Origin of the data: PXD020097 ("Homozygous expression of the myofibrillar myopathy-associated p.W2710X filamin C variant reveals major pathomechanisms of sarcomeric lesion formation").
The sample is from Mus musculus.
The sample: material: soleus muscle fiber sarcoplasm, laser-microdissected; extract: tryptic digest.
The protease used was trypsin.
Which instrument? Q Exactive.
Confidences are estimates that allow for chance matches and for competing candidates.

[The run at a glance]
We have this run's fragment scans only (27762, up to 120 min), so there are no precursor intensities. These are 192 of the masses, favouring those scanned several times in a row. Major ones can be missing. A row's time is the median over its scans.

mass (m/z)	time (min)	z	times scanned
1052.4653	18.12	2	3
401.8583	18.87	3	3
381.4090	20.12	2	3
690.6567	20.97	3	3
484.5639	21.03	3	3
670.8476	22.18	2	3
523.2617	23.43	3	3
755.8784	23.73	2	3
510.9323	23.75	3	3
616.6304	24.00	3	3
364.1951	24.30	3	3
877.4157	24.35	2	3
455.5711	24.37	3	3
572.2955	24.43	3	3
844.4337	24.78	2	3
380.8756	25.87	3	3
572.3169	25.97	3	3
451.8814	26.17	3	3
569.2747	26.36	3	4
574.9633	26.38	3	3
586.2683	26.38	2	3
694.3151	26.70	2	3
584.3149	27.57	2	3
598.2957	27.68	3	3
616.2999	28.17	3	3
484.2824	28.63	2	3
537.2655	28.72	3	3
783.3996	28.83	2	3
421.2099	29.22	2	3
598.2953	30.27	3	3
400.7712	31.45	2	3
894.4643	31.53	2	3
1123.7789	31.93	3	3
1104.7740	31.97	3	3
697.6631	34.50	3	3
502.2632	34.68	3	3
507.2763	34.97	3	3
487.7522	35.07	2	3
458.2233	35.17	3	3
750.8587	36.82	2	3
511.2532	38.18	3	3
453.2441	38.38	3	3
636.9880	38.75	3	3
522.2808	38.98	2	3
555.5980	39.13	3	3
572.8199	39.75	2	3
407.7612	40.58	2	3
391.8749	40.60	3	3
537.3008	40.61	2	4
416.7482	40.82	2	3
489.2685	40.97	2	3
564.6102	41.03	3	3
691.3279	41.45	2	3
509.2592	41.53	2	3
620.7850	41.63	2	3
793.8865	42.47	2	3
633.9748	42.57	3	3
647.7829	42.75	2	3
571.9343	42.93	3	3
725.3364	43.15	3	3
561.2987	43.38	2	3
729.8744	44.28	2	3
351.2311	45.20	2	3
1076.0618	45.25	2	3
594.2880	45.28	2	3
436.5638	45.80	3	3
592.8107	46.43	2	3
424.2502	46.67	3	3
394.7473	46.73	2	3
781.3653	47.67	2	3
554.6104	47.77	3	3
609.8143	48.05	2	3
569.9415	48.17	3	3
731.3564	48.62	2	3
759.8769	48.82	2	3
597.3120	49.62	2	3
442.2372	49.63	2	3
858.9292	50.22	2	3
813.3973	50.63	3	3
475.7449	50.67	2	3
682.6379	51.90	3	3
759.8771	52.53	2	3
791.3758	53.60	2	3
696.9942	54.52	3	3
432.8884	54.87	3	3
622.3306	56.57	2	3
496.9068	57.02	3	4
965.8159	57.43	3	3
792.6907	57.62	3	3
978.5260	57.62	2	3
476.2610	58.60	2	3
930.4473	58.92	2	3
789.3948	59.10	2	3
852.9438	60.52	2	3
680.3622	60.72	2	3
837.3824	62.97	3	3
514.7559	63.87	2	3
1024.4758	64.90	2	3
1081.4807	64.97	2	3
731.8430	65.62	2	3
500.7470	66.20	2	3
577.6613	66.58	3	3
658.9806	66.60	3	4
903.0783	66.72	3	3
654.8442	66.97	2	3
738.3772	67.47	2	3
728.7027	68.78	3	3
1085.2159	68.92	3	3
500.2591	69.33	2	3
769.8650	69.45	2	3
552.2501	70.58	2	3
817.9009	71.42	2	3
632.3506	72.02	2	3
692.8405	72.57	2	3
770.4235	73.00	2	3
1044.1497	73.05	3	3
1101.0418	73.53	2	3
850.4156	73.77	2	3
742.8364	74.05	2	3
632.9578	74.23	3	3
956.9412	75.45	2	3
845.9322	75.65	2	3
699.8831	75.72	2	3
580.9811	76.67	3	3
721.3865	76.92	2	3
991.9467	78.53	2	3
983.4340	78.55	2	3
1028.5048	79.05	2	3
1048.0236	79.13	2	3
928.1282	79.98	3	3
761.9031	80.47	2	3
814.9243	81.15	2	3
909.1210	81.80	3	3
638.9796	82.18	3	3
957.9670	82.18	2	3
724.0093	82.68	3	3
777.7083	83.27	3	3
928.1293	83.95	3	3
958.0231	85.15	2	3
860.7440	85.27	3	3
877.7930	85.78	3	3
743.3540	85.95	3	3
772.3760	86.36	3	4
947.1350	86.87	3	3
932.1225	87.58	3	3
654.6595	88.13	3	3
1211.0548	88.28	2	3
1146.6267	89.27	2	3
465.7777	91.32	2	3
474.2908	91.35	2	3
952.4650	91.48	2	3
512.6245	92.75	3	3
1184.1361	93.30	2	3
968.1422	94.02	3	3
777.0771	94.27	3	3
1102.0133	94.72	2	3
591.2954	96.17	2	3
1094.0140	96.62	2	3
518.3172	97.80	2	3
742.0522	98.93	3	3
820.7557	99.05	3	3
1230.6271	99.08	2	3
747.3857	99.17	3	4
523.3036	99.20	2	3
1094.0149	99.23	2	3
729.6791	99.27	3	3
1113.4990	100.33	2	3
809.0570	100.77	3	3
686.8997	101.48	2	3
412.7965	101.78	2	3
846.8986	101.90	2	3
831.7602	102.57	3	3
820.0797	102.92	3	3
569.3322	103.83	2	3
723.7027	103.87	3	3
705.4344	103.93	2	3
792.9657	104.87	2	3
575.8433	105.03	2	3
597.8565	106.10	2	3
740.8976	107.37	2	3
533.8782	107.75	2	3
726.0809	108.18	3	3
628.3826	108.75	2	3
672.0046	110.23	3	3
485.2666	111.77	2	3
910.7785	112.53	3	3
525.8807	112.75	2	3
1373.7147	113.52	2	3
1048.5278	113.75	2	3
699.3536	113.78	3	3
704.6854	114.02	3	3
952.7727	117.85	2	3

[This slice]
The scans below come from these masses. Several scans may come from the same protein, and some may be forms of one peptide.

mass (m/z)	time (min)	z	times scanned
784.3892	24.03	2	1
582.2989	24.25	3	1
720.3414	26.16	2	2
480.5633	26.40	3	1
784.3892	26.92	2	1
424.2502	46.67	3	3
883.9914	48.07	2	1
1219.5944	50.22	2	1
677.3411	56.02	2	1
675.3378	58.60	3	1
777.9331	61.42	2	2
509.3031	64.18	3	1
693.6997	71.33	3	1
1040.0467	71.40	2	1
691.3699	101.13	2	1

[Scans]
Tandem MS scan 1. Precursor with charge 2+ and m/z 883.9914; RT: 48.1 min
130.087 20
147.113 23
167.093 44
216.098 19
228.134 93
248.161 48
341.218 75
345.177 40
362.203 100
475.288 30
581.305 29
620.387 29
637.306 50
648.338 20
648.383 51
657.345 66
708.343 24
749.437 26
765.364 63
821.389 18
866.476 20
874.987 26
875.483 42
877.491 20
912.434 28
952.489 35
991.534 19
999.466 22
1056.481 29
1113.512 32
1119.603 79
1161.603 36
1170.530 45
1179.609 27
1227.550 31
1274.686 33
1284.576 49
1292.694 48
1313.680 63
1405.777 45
Peak identities: 147.11 -> y1; 248.16 -> y2; 362.20 -> y3; 475.29 -> y4; 1119.60 -> y10; 1313.68 -> y11; 657.35 -> y11 2+; 228.13 -> b2; 341.22 -> b3; 648.38 -> b5; 749.44 -> b6; 877.49 -> b7; 991.53 -> b8; 1179.61 -> b10; 1292.69 -> b11; 1405.78 -> b12; 130.09 -> y1-NH3; 345.18 -> y3-NH3; 648.34 -> y11-H2O 2+; 1161.60 -> b10-H2O; 581.31 -> b10-H2O 2+; 1274.69 -> b11-H2O; 620.39 -> a5; 874.99 -> parent-H2O 2+; 875.48 -> parent-NH3 2+; 216.10 -> NT internal
What it could be:
- VQLLH[+57.0215]TQNTSLINTK, probability 90%
From: Myosin-2 (Myh2, G3UW82) (or a close relative)

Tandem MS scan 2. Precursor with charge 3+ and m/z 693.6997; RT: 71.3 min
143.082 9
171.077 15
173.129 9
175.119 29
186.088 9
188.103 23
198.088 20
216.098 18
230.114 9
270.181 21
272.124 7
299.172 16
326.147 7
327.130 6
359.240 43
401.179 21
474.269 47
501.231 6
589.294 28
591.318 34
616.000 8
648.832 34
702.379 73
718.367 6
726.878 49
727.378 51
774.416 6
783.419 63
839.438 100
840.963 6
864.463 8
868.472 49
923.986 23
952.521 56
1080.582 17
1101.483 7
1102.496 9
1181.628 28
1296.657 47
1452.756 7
Peak identities: 175.12 -> y1; 359.24 -> y3; 474.27 -> y4; 589.29 -> y5; 702.38 -> y6; 839.44 -> y7; 952.52 -> y8; 1080.58 -> y9; 1181.63 -> y10; 591.32 -> y10 2+; 1296.66 -> y11; 648.83 -> y11 2+; 1452.76 -> y12; 726.88 -> y12 2+; 783.42 -> y13 2+; 868.47 -> y15 2+; 216.10 -> b2; 401.18 -> b4; 718.37 -> y12-NH3 2+; 774.42 -> y13-H2O 2+; 923.99 -> y16-NH3 2+; 198.09 -> b2-H2O; 326.15 -> b3-H2O; 327.13 -> b3-NH3; 188.10 -> a2; 186.09 -> QG internal; 230.11 -> TQ internal; 270.18 -> LK[+27.9949] internal; 272.12 -> K[+27.9949]D internal; 299.17 -> QGI internal; 501.23 -> K[+27.9949]DTQ internal; 727.38 -> y12 2+ isotope
What it could be:
- NTQGILK[+27.9949]DTQLHLDDALR, probability 90%
From: Myosin-2 (Myh2, G3UW82) (or a close relative)

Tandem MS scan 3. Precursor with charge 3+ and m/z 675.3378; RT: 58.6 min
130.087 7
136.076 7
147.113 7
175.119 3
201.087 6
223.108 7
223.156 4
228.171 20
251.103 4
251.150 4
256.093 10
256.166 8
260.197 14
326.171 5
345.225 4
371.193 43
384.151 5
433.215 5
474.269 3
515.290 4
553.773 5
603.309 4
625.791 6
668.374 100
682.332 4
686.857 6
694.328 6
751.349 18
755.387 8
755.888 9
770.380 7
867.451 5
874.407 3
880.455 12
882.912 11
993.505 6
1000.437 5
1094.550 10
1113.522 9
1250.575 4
Peak identities: 147.11 -> y1; 260.20 -> y2; 515.29 -> y9 2+; 686.86 -> y12 2+; 755.39 -> y13 2+; 882.91 -> b15 2+; 130.09 -> y1-NH3; 867.45 -> y15-NH3 2+; 256.09 -> b2-H2O; 384.15 -> b3-H2O; 755.89 -> y13 2+ isotope
What it could be:
- [+57.0215]-DTQLHLDDALRGQEDLK, probability 35%
From: Myosin-2 (Myh2, G3UW82) (or a close relative), if the peptide is right

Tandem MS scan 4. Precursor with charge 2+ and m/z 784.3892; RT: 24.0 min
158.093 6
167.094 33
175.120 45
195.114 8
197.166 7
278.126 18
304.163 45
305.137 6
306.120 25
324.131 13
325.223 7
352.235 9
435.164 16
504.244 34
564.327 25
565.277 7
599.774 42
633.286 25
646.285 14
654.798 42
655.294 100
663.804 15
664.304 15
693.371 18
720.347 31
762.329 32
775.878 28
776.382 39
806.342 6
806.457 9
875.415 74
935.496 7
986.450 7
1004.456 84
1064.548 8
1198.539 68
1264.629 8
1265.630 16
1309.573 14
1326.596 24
Peak identities: 175.12 -> y1; 304.16 -> y2; 504.24 -> y4; 633.29 -> y5; 762.33 -> y6; 875.42 -> y7; 1004.46 -> y8; 1198.54 -> y9; 599.77 -> y9 2+; 1326.60 -> y10; 663.80 -> y10 2+; 720.35 -> y11 2+; 564.33 -> b4; 693.37 -> b5; 806.46 -> b6; 935.50 -> b7; 1064.55 -> b8; 1264.63 -> b10; 158.09 -> y1-NH3; 986.45 -> y8-H2O; 1309.57 -> y10-NH3; 654.80 -> y10-H2O 2+; 655.29 -> y10-NH3 2+; 352.24 -> b3-H2O; 775.88 -> parent-NH3 2+; 306.12 -> H[+57.0215]E-H2O internal; 324.13 -> H[+57.0215]E internal; 565.28 -> IQH[+57.0215]E internal; 664.30 -> y10 2+ isotope; 776.38 -> parent-NH3 2+ isotope
What it could be:
- KIQH[+57.0215]ELEEAEER, probability 45%
- KLQH[+57.0215]ELEEAEER, probability 45%
I/L variants: identical fragment masses.
From: Myosin-2 (Myh2, G3UW82) (or a close relative)

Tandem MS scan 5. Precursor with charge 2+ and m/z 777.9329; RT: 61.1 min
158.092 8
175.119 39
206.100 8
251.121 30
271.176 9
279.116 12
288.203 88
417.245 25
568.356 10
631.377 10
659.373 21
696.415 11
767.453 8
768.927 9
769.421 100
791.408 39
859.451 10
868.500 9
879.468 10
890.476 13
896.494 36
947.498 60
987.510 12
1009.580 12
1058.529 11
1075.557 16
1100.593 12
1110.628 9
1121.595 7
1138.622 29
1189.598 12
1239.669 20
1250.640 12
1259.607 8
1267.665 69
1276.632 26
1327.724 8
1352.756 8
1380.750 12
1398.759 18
Peak identities: 175.12 -> y1; 288.20 -> y2; 417.25 -> y3; 659.37 -> y5; 859.45 -> y7; 987.51 -> y8; 1100.59 -> y9; 1327.72 -> y11; 1398.76 -> y12; 568.36 -> b5; 696.42 -> b6; 767.45 -> b7; 896.49 -> b8; 1009.58 -> b9; 1138.62 -> b10; 1267.67 -> b11; 1380.75 -> b12; 158.09 -> y1-NH3; 271.18 -> y2-NH3; 879.47 -> b8-NH3; 1121.60 -> b10-NH3; 1250.64 -> b11-NH3; 868.50 -> a8; 1110.63 -> a10; 1239.67 -> a11; 1352.76 -> a12; 768.93 -> parent-H2O 2+; 769.42 -> parent-NH3 2+
What it could be:
- RANLLQAEIEELR, probability 99%
From: Myosin-2 (Myh2, G3UW82) (or a close relative)
Probably mixed in: MFSNQGVC[+57.0215]TLEIR (2+), giving 279.12 -> b2; 631.38 -> y5; 791.41 -> y6; 890.48 -> y7; 947.50 -> y8; 1075.56 -> y9; 1189.60 -> y10; 1276.63 -> y11

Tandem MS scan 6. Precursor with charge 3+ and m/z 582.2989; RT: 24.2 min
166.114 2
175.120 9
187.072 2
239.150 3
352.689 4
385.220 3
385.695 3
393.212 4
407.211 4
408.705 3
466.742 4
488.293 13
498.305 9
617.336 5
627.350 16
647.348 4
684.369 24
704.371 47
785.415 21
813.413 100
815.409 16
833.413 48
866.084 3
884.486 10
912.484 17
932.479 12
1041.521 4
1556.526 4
Peak identities: 175.12 -> y1; 488.29 -> y3; 617.34 -> y4; 704.37 -> y5; 352.69 -> y5 2+; 833.41 -> y6; 932.48 -> y7; 466.74 -> y7 2+; 385.22 -> b3; 498.31 -> b4; 627.35 -> b5; 684.37 -> b6; 813.41 -> b7; 407.21 -> b7 2+; 912.48 -> b8; 1041.52 -> b9; 815.41 -> y6-H2O; 239.15 -> b2-NH3; 785.42 -> a7; 884.49 -> a8; 187.07 -> EG internal
What it could be:
- VRELEGEVESEQK[+57.0215]R, probability 70%
- VRELEGEVESE[+57.0215]QKR, probability 5%
The site of the modification is ambiguous.
From: Myosin-2 (Myh2, G3UW82), if the peptide is right

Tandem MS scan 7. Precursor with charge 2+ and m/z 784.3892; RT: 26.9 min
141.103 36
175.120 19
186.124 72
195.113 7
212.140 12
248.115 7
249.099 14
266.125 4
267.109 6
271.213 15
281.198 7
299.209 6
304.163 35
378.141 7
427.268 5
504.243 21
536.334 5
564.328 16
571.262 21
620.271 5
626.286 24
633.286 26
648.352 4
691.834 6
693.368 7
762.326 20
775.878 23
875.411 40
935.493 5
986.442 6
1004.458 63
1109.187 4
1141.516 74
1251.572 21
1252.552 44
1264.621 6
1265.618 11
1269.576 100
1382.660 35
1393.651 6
Peak identities: 175.12 -> y1; 304.16 -> y2; 504.24 -> y4; 633.29 -> y5; 762.33 -> y6; 875.41 -> y7; 1004.46 -> y8; 1141.52 -> y9; 571.26 -> y9 2+; 1269.58 -> y10; 1382.66 -> y11; 691.83 -> y11 2+; 186.12 -> b1; 299.21 -> b2; 427.27 -> b3; 564.33 -> b4; 693.37 -> b5; 935.49 -> b7; 1264.62 -> b10; 986.44 -> y8-H2O; 1251.57 -> y10-H2O; 1252.55 -> y10-NH3; 626.29 -> y10-H2O 2+; 281.20 -> b2-H2O; 271.21 -> a2; 536.33 -> a4; 775.88 -> parent-NH3 2+; 249.10 -> HE-H2O internal; 266.13 -> QH internal; 267.11 -> HE internal
What it could be:
- [+57.0215]-KIQHELEEAEER, probability 45%
- [+57.0215]-KLQHELEEAEER, probability 45%
I/L variants: identical fragment masses.
From: Myosin-2 (Myh2, G3UW82) (or a close relative)

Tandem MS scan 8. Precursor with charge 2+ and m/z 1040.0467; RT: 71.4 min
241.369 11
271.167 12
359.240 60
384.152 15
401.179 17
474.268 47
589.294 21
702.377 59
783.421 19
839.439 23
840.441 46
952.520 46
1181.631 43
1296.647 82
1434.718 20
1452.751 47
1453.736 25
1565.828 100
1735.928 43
The same neutral mass as scan 2, at another charge and at about the same time. Recurring here: that scan's y4, y5, y6, y7, y8, y10, y11 and y12.
Peak identities: 359.24 -> y3; 474.27 -> y4; 589.29 -> y5; 702.38 -> y6; 839.44 -> y7; 952.52 -> y8; 1181.63 -> y10; 1296.65 -> y11; 1452.75 -> y12; 1565.83 -> y13; 1735.93 -> y15; 401.18 -> b4; 1434.72 -> y12-H2O; 384.15 -> b4-NH3
What it could be:
- NTQGILK[+27.9949]DTQLHLDDALR, probability 90%
From: Myosin-2 (Myh2, G3UW82) (or a close relative)

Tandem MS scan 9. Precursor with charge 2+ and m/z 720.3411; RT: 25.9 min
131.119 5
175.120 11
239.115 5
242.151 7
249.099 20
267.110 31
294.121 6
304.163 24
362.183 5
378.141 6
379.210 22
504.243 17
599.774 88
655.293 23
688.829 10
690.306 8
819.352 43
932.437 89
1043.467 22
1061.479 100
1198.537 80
Peak identities: 175.12 -> y1; 304.16 -> y2; 504.24 -> y4; 690.31 -> y5; 819.35 -> y6; 932.44 -> y7; 1061.48 -> y8; 1198.54 -> y9; 599.77 -> y9 2+; 242.15 -> b2; 379.21 -> b3; 1043.47 -> y8-H2O; 655.29 -> y10-NH3 2+; 362.18 -> b3-NH3; 239.12 -> HE-CO internal; 249.10 -> HE-H2O internal; 267.11 -> HE internal
What it could be:
- IQHELEE[+57.0215]AEER, probability 35%
- LQHELEE[+57.0215]AEER, probability 35%
I/L variants: identical fragment masses.
From: Myosin-2 (Myh2, G3UW82) (or a close relative), if the peptide is right

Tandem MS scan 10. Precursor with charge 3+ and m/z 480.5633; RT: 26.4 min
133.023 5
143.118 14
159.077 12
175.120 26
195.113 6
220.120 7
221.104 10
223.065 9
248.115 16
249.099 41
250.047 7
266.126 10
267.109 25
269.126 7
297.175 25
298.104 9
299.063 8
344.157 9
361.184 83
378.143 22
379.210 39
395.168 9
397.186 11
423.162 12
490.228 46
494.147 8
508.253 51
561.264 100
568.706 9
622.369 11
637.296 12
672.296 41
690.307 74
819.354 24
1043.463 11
Peak identities: 175.12 -> y1; 361.18 -> y2; 490.23 -> y3; 561.26 -> y4; 690.31 -> y5; 819.35 -> y6; 379.21 -> b3; 508.25 -> b4; 344.16 -> y2-NH3; 672.30 -> y5-H2O; 1043.46 -> y8-H2O; 249.10 -> HE-H2O internal; 266.13 -> QH internal; 267.11 -> HE internal; 395.17 -> QHE internal
What it could be:
- IQHELEEAEE[+57.0215]R, probability 35%
- LQHELEEAEE[+57.0215]R, probability 35%
I/L variants: identical fragment masses.
From: Myosin-2 (Myh2, G3UW82) (or a close relative), if the peptide is right

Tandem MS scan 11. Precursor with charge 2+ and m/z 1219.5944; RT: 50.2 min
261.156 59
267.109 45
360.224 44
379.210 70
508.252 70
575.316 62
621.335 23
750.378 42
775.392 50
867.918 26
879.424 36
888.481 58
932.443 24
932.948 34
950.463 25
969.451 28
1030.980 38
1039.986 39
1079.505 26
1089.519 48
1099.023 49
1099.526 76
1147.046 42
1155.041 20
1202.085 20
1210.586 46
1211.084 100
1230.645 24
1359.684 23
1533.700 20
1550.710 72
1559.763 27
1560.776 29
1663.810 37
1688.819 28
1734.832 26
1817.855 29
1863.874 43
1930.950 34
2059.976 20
Peak identities: 261.16 -> y2; 360.22 -> y3; 575.32 -> y5; 775.39 -> y7; 888.48 -> y8; 1230.65 -> y11; 1359.68 -> y12; 1559.76 -> y14; 1688.82 -> y15; 1817.86 -> y16; 1930.95 -> y17; 2059.98 -> y18; 1099.02 -> y19 2+; 379.21 -> b3; 508.25 -> b4; 621.34 -> b5; 750.38 -> b6; 879.42 -> b7; 950.46 -> b8; 1079.51 -> b9; 1550.71 -> b13; 1734.83 -> b15; 867.92 -> b15 2+; 1863.87 -> b16; 932.44 -> b16 2+; 1039.99 -> b18 2+; 1089.52 -> b19 2+; 1030.98 -> b18-H2O 2+; 1210.59 -> parent-H2O 2+; 1211.08 -> parent-NH3 2+; 267.11 -> HE internal; 932.95 -> b16 2+ isotope; 1099.53 -> y19 2+ isotope; 1560.78 -> y14 isotope
What it could be:
- IQHELEEAEERADIAESQVNK, probability 50%
- LQHELEEAEERADIAESQVNK, probability 50%
I/L variants: identical fragment masses.
From: Myosin-2 (Myh2, G3UW82) (or a close relative)

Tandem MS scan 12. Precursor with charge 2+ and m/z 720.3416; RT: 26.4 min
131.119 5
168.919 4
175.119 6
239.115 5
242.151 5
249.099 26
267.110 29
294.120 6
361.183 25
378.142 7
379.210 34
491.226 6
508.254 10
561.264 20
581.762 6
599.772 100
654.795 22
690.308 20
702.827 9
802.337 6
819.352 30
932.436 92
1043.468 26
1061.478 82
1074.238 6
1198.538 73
Peak identities: 175.12 -> y1; 361.18 -> y2; 561.26 -> y4; 690.31 -> y5; 819.35 -> y6; 932.44 -> y7; 1061.48 -> y8; 1198.54 -> y9; 599.77 -> y9 2+; 242.15 -> b2; 379.21 -> b3; 508.25 -> b4; 1043.47 -> y8-H2O; 654.80 -> y10-H2O 2+; 491.23 -> b4-NH3; 239.12 -> HE-CO internal; 249.10 -> HE-H2O internal; 267.11 -> HE internal
What it could be:
- IQHELEEAEE[+57.0215]R, probability 35%
- LQHELEEAEE[+57.0215]R, probability 35%
I/L variants: identical fragment masses.
From: Myosin-2 (Myh2, G3UW82) (or a close relative), if the peptide is right

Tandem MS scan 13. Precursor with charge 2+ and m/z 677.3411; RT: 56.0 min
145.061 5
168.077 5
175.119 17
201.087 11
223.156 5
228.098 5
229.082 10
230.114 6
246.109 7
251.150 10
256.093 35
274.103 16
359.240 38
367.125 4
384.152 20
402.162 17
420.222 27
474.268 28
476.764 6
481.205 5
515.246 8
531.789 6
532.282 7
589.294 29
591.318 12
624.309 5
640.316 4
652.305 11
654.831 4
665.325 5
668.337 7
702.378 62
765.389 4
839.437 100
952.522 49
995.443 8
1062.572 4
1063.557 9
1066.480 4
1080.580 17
Relative to scan 2, the neutral mass is about 725.41 Da lighter. The peaks in common include that scan's y3, y4, y5, y6, y7, y8, y9 and y10 2+.
Peak identities: 175.12 -> y1; 359.24 -> y3; 474.27 -> y4; 589.29 -> y5; 702.38 -> y6; 839.44 -> y7; 420.22 -> y7 2+; 952.52 -> y8; 476.76 -> y8 2+; 1080.58 -> y9; 591.32 -> y10 2+; 274.10 -> b2; 402.16 -> b3; 515.25 -> b4; 652.31 -> b5; 765.39 -> b6; 995.44 -> b8; 1066.48 -> b9; 1062.57 -> y9-H2O; 1063.56 -> y9-NH3; 531.79 -> y9-H2O 2+; 532.28 -> y9-NH3 2+; 256.09 -> b2-H2O; 384.15 -> b3-H2O; 145.06 -> a1; 246.11 -> a2; 624.31 -> a5; 668.34 -> parent-H2O 2+; 223.16 -> LH-CO internal; 230.11 -> TQ internal; 251.15 -> LH internal; 481.21 -> HLDD internal
What it could be:
- [+57.0215]-DTQLHLDDALR, probability 85%
From: Myosin-2 (Myh2, G3UW82) (or a close relative)

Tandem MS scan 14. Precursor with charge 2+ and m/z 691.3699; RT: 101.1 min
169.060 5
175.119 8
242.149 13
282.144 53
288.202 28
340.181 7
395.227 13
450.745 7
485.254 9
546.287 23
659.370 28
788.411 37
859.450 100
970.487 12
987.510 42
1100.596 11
Relative to scan 5, the neutral mass is about 173.13 Da lighter. Shared peaks include that scan's y1, y2, y5, y7, y8 and y9. Shifted by that mass: scan 5's b5 to 395.23 (b4 here).
Peak identities: 175.12 -> y1; 288.20 -> y2; 546.29 -> y4; 659.37 -> y5; 788.41 -> y6; 859.45 -> y7; 987.51 -> y8; 1100.60 -> y9; 169.06 -> b2; 282.14 -> b3; 395.23 -> b4; 970.49 -> y8-NH3; 485.25 -> y8-H2O 2+; 242.15 -> LQ internal
What it could be:
- AN[-17.0265]LLQAEIEELR, probability 75%
From: Myosin-2 (Myh2, G3UW82) (or a close relative), if the peptide is right

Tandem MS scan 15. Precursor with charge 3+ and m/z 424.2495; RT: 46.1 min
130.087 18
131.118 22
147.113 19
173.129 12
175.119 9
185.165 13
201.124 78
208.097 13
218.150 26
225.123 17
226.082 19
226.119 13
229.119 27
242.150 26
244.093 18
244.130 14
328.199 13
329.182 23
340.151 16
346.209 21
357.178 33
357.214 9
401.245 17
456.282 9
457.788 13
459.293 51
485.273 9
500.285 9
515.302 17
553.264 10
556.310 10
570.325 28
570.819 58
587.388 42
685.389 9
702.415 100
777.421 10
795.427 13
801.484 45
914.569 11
Peak identities: 147.11 -> y1; 218.15 -> y2; 346.21 -> y3; 459.29 -> y4; 587.39 -> y5; 702.42 -> y6; 801.48 -> y7; 401.25 -> y7 2+; 914.57 -> y8; 457.79 -> y8 2+; 515.30 -> y9 2+; 242.15 -> b2; 357.18 -> b3; 130.09 -> y1-NH3; 201.12 -> y2-NH3; 328.20 -> y3-H2O; 685.39 -> y6-NH3; 570.33 -> y10-H2O 2+; 570.82 -> y10-NH3 2+; 225.12 -> b2-NH3; 340.15 -> b3-NH3; 795.43 -> b7-NH3; 329.18 -> a3; 229.12 -> DL internal; 244.09 -> QD internal; 244.13 -> DK internal; 357.21 -> DKL internal; 456.28 -> LVDK internal; 485.27 -> DKLQ internal
What it could be:
- LQDLVDKLQAK, probability 99%
From: Myosin-2 (Myh2, G3UW82) (or a close relative)

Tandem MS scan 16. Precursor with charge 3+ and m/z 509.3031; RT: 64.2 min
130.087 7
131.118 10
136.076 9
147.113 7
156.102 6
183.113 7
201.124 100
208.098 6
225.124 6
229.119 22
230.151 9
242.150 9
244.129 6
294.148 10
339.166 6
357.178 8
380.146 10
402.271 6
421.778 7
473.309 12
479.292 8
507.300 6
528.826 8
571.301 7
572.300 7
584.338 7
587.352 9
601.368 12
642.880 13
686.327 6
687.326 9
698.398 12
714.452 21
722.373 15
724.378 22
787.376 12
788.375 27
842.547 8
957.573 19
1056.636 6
Relative to scan 15, the neutral mass is about 255.16 Da heavier. Recurring here: scan 15's b2, b3 and y1. Moved by the same mass: scan 15's y2 to 473.31 (y4 here), y3 to 601.37 (y5 here), y4 to 714.45 (y6 here), y5 to 842.55 (y7 here), y6 to 957.57 (y8 here).
Peak identities: 147.11 -> y1; 402.27 -> y3; 473.31 -> y4; 601.37 -> y5; 714.45 -> y6; 842.55 -> y7; 421.78 -> y7 2+; 957.57 -> y8; 479.29 -> y8 2+; 1056.64 -> y9; 528.83 -> y9 2+; 642.88 -> y11 2+; 242.15 -> b2; 357.18 -> b3; 130.09 -> y1-NH3; 584.34 -> y5-NH3; 698.40 -> y12-NH3 2+; 225.12 -> b2-NH3; 339.17 -> b3-H2O
What it could be:
- LQDLVDKLQAK[+27.9949]VK, probability 90%
From: Myosin-2 (Myh2, G3UW82) (or a close relative)

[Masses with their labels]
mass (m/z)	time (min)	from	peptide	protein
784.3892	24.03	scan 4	KIQH[+57.0215]ELEEAEER (I or L uncertain)	Myh2 (or a close relative)
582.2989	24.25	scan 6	VRELEGEVESEQK[+57.0215]R (uncertain)	Myh2, if the peptide is right
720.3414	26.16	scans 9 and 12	IQHELEEAEE[+57.0215]R (only a guess)	Myh2 (or a close relative), if the peptide is right
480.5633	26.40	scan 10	IQHELEEAEE[+57.0215]R (only a guess)	Myh2 (or a close relative), if the peptide is right
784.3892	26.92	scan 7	[+57.0215]-KIQHELEEAEER (I or L uncertain)	Myh2 (or a close relative)
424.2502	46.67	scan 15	LQDLVDKLQAK	Myh2 (or a close relative)
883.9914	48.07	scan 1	VQLLH[+57.0215]TQNTSLINTK	Myh2 (or a close relative)
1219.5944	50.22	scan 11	IQHELEEAEERADIAESQVNK (I or L uncertain)	Myh2 (or a close relative)
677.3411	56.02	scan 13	[+57.0215]-DTQLHLDDALR	Myh2 (or a close relative)
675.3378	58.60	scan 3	[+57.0215]-DTQLHLDDALRGQEDLK (only a guess)	Myh2 (or a close relative), if the peptide is right
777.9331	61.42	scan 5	RANLLQAEIEELR	Myh2 (or a close relative)
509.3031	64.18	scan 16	LQDLVDKLQAK[+27.9949]VK	Myh2 (or a close relative)
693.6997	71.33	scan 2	NTQGILK[+27.9949]DTQLHLDDALR	Myh2 (or a close relative)
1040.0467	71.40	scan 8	NTQGILK[+27.9949]DTQLHLDDALR	Myh2 (or a close relative)
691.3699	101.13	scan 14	AN[-17.0265]LLQAEIEELR (uncertain)	Myh2 (or a close relative), if the peptide is right

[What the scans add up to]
- Scans 1, 2, 4, 5, 7, 8, 11, 13, 15 and 16: 8 peptides of Myosin-2 (Myh2, G3UW82). These scans cover residues 1652-1669, 1684-1696, 1720-1734, 1871-1883 and 1905-1926 of its 1942 residues. Each could also come from a close relative. Scans 3, 6, 9, 10, 12 and 14 may belong here too.